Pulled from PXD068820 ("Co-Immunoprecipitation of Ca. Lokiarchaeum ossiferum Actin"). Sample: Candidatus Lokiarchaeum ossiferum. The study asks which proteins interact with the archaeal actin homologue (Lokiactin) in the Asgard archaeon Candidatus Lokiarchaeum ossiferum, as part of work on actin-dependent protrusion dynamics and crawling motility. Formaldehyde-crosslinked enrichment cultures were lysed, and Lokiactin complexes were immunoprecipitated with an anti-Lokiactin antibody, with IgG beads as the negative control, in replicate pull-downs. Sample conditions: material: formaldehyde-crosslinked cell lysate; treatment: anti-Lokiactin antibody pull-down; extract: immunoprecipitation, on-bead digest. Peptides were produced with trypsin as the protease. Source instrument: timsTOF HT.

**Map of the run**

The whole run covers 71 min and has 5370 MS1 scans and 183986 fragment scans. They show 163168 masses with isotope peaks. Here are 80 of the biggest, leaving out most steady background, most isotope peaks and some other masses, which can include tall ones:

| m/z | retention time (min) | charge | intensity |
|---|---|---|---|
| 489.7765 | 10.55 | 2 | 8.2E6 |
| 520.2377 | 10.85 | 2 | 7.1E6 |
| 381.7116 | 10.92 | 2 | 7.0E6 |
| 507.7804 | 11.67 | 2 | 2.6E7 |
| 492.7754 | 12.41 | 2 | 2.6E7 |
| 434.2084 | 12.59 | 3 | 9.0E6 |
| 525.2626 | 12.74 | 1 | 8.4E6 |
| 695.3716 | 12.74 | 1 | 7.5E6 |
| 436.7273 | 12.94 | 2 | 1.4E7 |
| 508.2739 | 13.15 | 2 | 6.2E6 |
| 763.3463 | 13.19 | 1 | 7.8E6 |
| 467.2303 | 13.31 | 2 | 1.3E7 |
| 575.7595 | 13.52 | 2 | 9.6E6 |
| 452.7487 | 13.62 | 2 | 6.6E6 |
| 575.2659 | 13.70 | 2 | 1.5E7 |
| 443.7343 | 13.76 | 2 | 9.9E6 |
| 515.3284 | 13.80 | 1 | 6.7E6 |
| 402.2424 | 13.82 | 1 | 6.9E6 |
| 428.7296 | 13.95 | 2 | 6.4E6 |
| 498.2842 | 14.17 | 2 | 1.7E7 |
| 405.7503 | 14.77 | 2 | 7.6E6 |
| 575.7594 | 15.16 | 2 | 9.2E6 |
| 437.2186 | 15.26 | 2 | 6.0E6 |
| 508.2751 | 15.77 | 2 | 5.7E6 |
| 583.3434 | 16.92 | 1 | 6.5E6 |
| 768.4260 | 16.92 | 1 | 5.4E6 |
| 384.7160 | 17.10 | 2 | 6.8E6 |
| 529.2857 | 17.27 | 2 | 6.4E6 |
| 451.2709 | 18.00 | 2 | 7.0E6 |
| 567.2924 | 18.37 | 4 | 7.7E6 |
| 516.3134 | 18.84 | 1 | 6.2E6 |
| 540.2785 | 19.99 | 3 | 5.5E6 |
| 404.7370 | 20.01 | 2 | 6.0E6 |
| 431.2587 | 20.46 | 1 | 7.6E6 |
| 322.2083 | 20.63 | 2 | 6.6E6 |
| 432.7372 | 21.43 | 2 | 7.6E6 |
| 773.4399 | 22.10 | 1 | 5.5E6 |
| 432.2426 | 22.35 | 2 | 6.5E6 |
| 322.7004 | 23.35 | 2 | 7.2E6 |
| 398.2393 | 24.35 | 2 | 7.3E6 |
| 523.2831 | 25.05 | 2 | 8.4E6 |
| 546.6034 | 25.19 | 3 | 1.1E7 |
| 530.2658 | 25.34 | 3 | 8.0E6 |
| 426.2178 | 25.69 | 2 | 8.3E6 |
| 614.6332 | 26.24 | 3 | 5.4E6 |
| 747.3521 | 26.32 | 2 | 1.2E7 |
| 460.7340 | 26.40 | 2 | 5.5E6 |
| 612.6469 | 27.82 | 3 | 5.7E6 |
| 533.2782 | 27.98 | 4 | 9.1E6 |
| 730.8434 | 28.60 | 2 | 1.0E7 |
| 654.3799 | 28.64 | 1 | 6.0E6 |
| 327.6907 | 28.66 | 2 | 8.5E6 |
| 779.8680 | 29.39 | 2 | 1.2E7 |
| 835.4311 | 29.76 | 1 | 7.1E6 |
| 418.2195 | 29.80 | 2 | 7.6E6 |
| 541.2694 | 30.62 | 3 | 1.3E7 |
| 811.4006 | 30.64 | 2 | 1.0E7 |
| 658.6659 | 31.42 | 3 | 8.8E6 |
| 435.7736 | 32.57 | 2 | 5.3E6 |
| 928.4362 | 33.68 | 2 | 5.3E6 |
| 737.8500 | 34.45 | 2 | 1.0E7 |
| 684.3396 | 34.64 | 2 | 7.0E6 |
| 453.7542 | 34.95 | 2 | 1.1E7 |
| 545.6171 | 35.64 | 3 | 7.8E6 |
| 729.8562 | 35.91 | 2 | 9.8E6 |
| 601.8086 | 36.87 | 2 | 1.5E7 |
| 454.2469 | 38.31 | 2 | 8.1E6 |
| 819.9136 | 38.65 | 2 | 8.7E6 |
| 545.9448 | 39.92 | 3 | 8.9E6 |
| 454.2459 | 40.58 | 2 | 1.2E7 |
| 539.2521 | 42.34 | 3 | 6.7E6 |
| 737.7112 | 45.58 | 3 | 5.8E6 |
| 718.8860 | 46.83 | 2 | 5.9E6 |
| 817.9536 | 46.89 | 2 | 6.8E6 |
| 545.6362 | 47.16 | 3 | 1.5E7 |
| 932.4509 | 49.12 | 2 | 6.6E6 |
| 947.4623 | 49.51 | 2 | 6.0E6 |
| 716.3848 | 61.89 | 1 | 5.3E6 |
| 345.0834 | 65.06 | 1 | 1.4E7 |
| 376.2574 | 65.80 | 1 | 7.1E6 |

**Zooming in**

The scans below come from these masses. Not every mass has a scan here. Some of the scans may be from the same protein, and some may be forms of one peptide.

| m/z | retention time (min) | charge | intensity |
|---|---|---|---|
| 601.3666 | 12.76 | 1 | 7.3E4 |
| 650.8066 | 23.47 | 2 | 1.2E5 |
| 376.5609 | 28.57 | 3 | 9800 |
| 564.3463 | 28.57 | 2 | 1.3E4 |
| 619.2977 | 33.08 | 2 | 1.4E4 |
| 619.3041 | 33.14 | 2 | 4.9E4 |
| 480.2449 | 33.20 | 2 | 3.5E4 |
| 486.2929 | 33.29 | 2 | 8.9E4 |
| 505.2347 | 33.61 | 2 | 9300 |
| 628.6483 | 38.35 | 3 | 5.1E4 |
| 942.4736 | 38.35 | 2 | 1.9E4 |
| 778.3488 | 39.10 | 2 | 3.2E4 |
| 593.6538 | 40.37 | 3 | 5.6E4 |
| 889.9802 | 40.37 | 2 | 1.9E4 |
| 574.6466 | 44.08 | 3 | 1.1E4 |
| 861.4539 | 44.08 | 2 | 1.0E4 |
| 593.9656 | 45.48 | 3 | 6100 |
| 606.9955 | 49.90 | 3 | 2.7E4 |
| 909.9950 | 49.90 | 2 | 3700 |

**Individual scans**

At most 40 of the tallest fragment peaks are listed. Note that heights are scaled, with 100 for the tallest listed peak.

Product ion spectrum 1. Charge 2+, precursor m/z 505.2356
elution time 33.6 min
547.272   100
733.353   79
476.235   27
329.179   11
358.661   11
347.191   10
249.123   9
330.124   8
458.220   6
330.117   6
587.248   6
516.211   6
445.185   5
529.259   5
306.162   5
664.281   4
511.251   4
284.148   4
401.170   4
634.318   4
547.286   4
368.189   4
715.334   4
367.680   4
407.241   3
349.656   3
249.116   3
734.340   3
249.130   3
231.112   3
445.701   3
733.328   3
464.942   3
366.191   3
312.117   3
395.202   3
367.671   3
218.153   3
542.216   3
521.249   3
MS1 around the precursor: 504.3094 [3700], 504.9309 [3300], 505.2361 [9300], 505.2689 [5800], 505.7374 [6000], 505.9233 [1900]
Assignment: EFWAEEAK, very high, 99%
Peak annotations: y2 218.153; y3 347.191; y4 476.235; y5 547.272; y6 733.353; y3-18 329.179; y4-18 458.220; y5-18 529.259; y6-18 715.334; y6-17^2 358.661; b3-18 445.185; a2 249.123; WAEE internal 516.211

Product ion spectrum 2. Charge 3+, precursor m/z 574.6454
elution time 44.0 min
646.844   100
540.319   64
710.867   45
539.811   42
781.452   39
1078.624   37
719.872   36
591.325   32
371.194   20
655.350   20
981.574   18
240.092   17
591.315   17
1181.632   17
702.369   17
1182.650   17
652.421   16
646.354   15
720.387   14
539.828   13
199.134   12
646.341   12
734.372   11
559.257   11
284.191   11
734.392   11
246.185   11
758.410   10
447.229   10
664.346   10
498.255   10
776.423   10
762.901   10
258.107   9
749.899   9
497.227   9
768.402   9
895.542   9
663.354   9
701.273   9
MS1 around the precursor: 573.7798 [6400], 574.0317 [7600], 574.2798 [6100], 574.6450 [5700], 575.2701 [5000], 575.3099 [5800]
Assignment: GIIEQCPSIEHVAVVK, very high, 99%
Peak annotations: y2 246.185; y6 652.421; y7 781.452; y9 981.574; y10 1078.624; y10^2 539.811; y11 1181.632; y11^2 591.325; y12^2 655.350; y13^2 719.872; y14^2 776.423; b3 284.191; y12-18^2 646.341; y12-17^2 646.844; y13-18^2 710.867; EQ internal 258.107; IEQ internal 371.194

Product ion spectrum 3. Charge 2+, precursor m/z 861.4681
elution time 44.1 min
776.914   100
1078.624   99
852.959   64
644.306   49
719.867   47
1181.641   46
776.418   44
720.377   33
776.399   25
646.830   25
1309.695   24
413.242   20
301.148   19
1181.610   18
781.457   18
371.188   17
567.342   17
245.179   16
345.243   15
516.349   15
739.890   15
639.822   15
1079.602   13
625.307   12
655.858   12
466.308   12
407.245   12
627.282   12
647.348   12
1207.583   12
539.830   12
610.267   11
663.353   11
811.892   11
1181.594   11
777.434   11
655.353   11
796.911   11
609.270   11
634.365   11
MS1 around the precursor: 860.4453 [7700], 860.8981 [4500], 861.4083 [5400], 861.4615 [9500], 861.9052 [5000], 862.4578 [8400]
The same neutral mass as scan 2, at another charge and at about the same time. Recurring here: scan 2's y7, y10, y11, y12^2, y13^2 and y14^2.
Assignment: GIIEQCPSIEHVAVVK, very high, 99%
Peak annotations: y3 345.243; y7 781.457; y10 1078.624; y11 1181.641; y12 1309.695; y12^2 655.353; y13^2 719.867; y14^2 776.418; b4 413.242; b6 644.306; b11 1207.583; y12-17^2 646.830; b6-17 627.282; prec-17^2 852.959; y12^2 M+1 655.858

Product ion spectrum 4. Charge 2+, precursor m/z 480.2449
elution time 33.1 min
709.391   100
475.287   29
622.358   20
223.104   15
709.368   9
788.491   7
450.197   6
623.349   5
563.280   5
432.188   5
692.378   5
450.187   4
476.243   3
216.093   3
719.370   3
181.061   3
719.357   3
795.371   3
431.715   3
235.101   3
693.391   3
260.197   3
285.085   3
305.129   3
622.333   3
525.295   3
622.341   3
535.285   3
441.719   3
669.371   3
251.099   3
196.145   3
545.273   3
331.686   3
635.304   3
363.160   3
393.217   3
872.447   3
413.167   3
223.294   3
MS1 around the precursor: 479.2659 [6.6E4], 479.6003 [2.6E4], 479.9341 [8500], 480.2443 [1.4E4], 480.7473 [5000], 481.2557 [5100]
Assignment: SYSFSQLK, very high, 99%
Peak annotations: y2 260.197; y4 475.287; y5 622.358; y6 709.391; y7 872.447; b2 251.099; b7-18 795.371; a2 223.104; SFSQ internal 450.197

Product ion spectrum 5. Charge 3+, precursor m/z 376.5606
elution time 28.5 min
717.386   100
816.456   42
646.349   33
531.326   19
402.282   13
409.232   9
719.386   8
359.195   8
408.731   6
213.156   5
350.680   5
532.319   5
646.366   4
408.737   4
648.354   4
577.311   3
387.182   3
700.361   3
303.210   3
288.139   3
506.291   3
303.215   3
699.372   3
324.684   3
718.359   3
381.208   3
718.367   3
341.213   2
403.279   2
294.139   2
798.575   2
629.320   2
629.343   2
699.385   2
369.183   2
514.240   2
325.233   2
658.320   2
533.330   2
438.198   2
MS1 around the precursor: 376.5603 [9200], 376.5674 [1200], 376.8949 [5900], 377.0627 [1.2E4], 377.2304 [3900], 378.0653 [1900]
Assignment: VLVVADEVKR, very high, 99%
Peak annotations: y2 303.215; y3 402.282; y4 531.326; y5 646.349; y6 717.386; y6^2 359.195; y7 816.456; y7^2 408.731; b2 213.156; y5-17 629.320; y6-18 699.372; y6-17 700.361; y6-17^2 350.680; y9-17^2 506.291

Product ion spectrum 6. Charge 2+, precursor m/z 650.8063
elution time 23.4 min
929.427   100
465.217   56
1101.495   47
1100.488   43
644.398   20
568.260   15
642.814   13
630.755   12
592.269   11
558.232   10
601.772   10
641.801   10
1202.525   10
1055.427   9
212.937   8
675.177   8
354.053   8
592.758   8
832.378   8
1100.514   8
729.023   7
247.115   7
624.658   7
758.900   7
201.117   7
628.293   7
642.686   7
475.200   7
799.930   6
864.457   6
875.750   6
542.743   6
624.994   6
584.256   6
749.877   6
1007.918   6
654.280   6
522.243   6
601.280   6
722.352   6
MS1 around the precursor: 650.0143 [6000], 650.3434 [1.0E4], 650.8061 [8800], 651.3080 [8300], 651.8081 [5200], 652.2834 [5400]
Assignment: VTGNPTYEYEK, very high, 99%
Peak annotations: y4 568.260; y6 832.378; y7 929.427; y7^2 465.217; y8^2 522.243; y9 1100.488; y10^2 601.280; y10-18^2 592.269; y10-17^2 592.758; prec-18^2 641.801; PTYEY internal 654.280; y9 M+1 1101.495

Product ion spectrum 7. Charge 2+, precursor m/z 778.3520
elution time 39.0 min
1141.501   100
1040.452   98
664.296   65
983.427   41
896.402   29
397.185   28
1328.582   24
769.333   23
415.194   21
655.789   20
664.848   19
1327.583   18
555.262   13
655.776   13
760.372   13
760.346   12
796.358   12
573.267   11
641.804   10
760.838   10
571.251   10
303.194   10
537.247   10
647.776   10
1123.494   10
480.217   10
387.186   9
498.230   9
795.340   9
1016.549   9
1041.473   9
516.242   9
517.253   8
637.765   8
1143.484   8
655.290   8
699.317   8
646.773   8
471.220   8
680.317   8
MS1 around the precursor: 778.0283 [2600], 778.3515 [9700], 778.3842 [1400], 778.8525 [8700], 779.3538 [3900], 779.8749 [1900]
Assignment: EVWTGSTDDDFVGK, very high, 99%
Peak annotations: y6 680.317; y7 795.340; y8 896.402; y9 983.427; y10 1040.452; y11 1141.501; y11^2 571.251; y12 1327.583; y12^2 664.296; b3 415.194; b4 516.242; b5 573.267; y11-18 1123.494; y12-18^2 655.290; y12-17^2 655.776; b3-18 397.185; b4-18 498.230; b5-18 555.262; prec-18^2 769.333; y12 M+1 1328.582

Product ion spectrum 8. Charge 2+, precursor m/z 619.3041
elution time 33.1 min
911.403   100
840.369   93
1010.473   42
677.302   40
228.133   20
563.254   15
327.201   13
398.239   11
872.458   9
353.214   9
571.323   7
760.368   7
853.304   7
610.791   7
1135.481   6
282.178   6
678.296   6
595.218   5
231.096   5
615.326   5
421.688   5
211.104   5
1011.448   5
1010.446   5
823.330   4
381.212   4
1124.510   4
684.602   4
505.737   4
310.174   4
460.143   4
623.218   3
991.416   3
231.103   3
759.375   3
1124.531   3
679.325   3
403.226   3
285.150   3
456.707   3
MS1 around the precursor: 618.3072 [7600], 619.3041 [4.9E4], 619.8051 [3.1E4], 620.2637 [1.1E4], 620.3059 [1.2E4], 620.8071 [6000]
Assignment: LNVAYNC[+57.0215]IDR, very high, 99%
Peak annotations: y3 403.226; y4 563.254; y5 677.302; y6 840.369; y7 911.403; y8 1010.473; y8^2 505.737; y9 1124.510; b2 228.133; b3 327.201; b4 398.239; y6-17 823.330; b2-17 211.104; b3-17 310.174; b4-17 381.212; prec-17^2 610.791

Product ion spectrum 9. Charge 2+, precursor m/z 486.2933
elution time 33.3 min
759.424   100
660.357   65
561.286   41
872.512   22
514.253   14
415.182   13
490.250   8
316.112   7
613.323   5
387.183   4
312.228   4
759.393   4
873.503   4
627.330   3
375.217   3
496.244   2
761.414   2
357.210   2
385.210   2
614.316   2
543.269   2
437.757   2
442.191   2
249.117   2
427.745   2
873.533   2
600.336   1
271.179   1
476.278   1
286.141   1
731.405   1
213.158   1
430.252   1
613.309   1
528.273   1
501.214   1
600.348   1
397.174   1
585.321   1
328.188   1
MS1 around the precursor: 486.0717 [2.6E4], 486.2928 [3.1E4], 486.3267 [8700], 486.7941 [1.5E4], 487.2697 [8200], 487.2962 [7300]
Relative to scan 5, the neutral mass is about 156.09 Da lighter. Recurring here: scan 5's b2. Shifted by that mass: scan 5's y5 to 490.250 (y4 here), y6 to 561.286 (y5 here), y7 to 660.357 (y6 here).
Assignment: VLVVADEVK, very high, 99%
Peak annotations: y3 375.217; y4 490.250; y5 561.286; y6 660.357; y7 759.424; y8 872.512; b2 213.158; b3 312.228; y3-18 357.210; y5-18 543.269; y8-18^2 427.745; VAD internal 286.141; ADE internal 316.112; VVAD internal 385.210; VADE internal 415.182

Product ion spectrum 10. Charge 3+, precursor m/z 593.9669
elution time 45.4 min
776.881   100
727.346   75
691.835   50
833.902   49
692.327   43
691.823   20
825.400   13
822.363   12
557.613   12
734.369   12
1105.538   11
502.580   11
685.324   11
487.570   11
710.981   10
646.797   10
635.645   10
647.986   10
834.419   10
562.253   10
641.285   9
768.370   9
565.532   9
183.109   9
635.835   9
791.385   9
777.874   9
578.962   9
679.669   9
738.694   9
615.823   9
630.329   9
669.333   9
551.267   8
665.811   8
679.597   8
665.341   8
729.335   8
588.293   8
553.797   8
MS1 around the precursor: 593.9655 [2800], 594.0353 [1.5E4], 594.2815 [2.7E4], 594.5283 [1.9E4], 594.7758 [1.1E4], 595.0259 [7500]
Assignment: LNVAYNC[+57.0215]IDRWVEK, high, 90%
Peak annotations: y8 1105.538; y11^2 727.346; y12^2 776.881; y13^2 833.902; y12-17^2 768.370; prec-17^3 588.293

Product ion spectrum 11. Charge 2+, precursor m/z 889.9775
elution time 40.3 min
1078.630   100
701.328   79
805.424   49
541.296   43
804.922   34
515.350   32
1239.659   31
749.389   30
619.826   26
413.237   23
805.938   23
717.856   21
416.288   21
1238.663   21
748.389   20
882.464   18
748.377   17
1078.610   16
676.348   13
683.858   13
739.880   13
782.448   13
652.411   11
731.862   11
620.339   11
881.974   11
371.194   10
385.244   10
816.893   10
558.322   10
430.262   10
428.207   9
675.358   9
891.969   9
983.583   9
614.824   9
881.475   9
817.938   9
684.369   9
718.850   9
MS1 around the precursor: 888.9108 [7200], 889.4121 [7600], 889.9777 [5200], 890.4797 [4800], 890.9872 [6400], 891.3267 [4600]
Against scan 3, the neutral mass is about 57.02 Da heavier. Shared peaks include scan 3's b4 and y10. Moved by the same mass, divided by the ion's charge: that scan's b6 to 701.328, y11 to 1238.663, y12^2 to 683.858, y13^2 to 748.377, y14^2 to 804.922.
Assignment: GIIEQC[+57.0215]PSIEHVAVVK, very high, 99%
Peak annotations: y4 416.288; y5 515.350; y6 652.411; y10 1078.630; y11 1238.663; y11^2 619.826; y12^2 683.858; y13^2 748.377; y14^2 804.922; b4 413.237; b5 541.296; b6 701.328; b13^2 717.856; y12-17^2 675.358; y13-17^2 739.880; a4 385.244; prec-17^2 881.475; IEQ internal 371.194; y14^2 M+1 805.424; prec-17^2 M+1 881.974; y11 M+1 1239.659

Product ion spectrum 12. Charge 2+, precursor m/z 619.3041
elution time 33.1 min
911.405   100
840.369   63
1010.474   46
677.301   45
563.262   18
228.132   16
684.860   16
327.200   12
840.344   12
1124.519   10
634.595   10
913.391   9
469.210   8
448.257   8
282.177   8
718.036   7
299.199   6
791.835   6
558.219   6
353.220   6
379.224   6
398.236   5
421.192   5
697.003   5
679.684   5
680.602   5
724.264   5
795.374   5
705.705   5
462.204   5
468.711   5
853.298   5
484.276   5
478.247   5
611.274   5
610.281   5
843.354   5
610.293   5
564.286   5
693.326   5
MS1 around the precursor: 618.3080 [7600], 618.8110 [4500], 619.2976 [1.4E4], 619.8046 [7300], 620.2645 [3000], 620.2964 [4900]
The same precursor as scan 8 and at about the same time. The peaks in common include scan 8's b3, b4, y4, y5, y6, y7, y8 and y9.
Assignment: LNVAYNC[+57.0215]IDR, very high, 99%
Peak annotations: y4 563.262; y5 677.301; y6 840.369; y7 911.405; y8 1010.474; y9 1124.519; b2 228.132; b3 327.200; b4 398.236; prec-18^2 610.293

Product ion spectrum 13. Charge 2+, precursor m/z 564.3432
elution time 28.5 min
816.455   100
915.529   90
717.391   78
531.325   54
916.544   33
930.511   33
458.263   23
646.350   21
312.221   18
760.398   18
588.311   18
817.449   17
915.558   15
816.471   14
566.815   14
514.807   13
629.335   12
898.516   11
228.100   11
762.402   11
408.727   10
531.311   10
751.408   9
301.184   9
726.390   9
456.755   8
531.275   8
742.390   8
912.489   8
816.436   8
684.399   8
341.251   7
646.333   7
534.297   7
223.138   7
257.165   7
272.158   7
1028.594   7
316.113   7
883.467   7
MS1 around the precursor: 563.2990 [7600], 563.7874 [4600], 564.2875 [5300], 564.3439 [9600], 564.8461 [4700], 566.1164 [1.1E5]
The same neutral mass as scan 5, in a different charge state and at about the same time. Shared peaks include scan 5's y4, y5, y6, y7 and y7^2.
Assignment: VLVVADEVKR, very high, 99%
Peak annotations: y4 531.325; y5 646.350; y6 717.391; y7 816.455; y7^2 408.727; y8 915.529; y8^2 458.263; y9 1028.594; y9^2 514.807; b7 726.390; y5-17 629.335; y8-17 898.516; ADE internal 316.113

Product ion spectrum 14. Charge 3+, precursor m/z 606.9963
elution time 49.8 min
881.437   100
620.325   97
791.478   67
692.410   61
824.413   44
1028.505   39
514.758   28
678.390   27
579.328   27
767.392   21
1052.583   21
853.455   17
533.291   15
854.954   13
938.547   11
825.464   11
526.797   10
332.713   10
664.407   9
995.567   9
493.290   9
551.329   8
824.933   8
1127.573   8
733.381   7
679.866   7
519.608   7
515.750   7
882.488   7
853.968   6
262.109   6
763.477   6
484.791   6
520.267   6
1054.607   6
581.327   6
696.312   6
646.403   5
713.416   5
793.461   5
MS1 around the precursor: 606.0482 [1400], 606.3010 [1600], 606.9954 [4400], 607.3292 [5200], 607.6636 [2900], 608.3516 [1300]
Assignment: IGAIHSIVFGGFSAESVK, very high, 99%
Peak annotations: y5 533.291; y6 620.325; y7 767.392; y8 824.413; y9 881.437; y10 1028.505; y10^2 514.758; y11 1127.573; y16^2 824.933; y17^2 853.455; b6 579.328; b7 692.410; b8 791.478; b9 938.547; b10 995.567; b11 1052.583; b11^2 526.797; a6 551.329

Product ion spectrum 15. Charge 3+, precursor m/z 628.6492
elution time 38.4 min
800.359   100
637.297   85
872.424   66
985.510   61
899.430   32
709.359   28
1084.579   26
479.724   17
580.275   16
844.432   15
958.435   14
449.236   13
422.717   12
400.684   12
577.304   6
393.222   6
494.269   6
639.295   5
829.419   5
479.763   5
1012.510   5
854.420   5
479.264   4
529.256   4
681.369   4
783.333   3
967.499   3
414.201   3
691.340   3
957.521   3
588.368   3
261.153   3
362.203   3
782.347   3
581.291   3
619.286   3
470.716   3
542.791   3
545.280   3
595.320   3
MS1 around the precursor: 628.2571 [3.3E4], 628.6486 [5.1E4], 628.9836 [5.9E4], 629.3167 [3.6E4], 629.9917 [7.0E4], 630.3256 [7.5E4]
Assignment: GVVHTTGGYLVYGMSTNK, very high, 99%
Peak annotations: y2 261.153; y3 362.203; y4 449.236; y5 580.275; y6 637.297; y7 800.359; y7^2 400.684; y8 899.430; y9 1012.510; b4 393.222; b5 494.269; b6 595.320; b8 709.359; b9 872.424; b10 985.510; b11 1084.579; b11^2 542.791; y6-18 619.286; y7-18 782.347; y7-17 783.333; b6-18 577.304; b9-18 854.420; b10-18 967.499; a8 681.369; a9 844.432

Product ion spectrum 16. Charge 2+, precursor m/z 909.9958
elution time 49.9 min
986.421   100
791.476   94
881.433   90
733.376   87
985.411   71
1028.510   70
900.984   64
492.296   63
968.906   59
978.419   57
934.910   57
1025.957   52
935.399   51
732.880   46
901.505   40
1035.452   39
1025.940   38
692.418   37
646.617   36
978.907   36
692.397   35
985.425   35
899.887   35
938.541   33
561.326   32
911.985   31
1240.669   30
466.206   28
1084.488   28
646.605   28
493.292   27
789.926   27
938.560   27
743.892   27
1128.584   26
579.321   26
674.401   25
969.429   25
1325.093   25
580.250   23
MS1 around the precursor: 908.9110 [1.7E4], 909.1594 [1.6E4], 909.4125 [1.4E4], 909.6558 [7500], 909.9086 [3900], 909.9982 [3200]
Same neutral mass as scan 14, in a different charge state and at about the same time. Shared peaks include that scan's b6, b7, b8, b9, y9 and y10.
Assignment: IGAIHSIVFGGFSAESVK, high, 90%
Peak annotations: y9 881.433; y10 1028.510; y12 1240.669; y14^2 732.880; b5 492.296; b6 579.321; b7 692.418; b8 791.476; b9 938.541; b15^2 743.892; b7-18 674.401; prec-18^2 900.984

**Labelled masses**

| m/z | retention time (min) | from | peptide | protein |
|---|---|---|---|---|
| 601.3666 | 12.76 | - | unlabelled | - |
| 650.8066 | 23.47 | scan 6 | VTGNPTYEYEK | Acetate--CoA ligase (A0ABY6HZQ2) |
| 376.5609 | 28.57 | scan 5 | VLVVADEVKR | Acetate--CoA ligase (A0ABY6HZQ2) |
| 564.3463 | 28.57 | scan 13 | VLVVADEVKR | Acetate--CoA ligase (A0ABY6HZQ2) |
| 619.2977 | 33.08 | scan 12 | LNVAYNC[+57.0215]IDR | Acetate--CoA ligase (A0ABY6HZQ2) |
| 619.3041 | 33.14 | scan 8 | LNVAYNC[+57.0215]IDR | Acetate--CoA ligase (A0ABY6HZQ2) |
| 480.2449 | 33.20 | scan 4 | SYSFSQLK | Acetate--CoA ligase (A0ABY6HZQ2) |
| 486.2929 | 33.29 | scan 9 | VLVVADEVK | Acetate--CoA ligase (A0ABY6HZQ2) |
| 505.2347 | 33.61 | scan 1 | EFWAEEAK | Acetate--CoA ligase (A0ABY6HZQ2) |
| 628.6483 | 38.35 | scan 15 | GVVHTTGGYLVYGMSTNK | Acetate--CoA ligase (A0ABY6HZQ2) |
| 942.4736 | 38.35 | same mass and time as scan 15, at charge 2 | GVVHTTGGYLVYGMSTNK | Acetate--CoA ligase (A0ABY6HZQ2) |
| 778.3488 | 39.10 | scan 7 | EVWTGSTDDDFVGK | Acetate--CoA ligase (A0ABY6HZQ2) |
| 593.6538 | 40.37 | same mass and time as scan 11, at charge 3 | GIIEQC[+57.0215]PSIEHVAVVK | Acetate--CoA ligase (A0ABY6HZQ2) |
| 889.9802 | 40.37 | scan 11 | GIIEQC[+57.0215]PSIEHVAVVK | Acetate--CoA ligase (A0ABY6HZQ2) |
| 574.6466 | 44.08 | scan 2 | GIIEQCPSIEHVAVVK | Acetate--CoA ligase (A0ABY6HZQ2) |
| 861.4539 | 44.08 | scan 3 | GIIEQCPSIEHVAVVK | Acetate--CoA ligase (A0ABY6HZQ2) |
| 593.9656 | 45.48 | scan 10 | LNVAYNC[+57.0215]IDRWVEK | Acetate--CoA ligase (A0ABY6HZQ2) |
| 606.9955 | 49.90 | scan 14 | IGAIHSIVFGGFSAESVK | Acetate--CoA ligase (A0ABY6HZQ2) |
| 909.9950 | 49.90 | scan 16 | IGAIHSIVFGGFSAESVK | Acetate--CoA ligase (A0ABY6HZQ2) |

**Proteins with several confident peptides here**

- Scans 1, 2, 3, 4, 5, 6, 7, 8, 9, 10, 11, 12, 13, 14, 15 and 16: 11 peptides of Acetate--CoA ligase (NEF87_005086, A0ABY6HZQ2). These scans cover residues 43-50, 60-73, 80-93, 112-119, 160-177, 187-196, 209-235 and 275-292 of its 672 residues.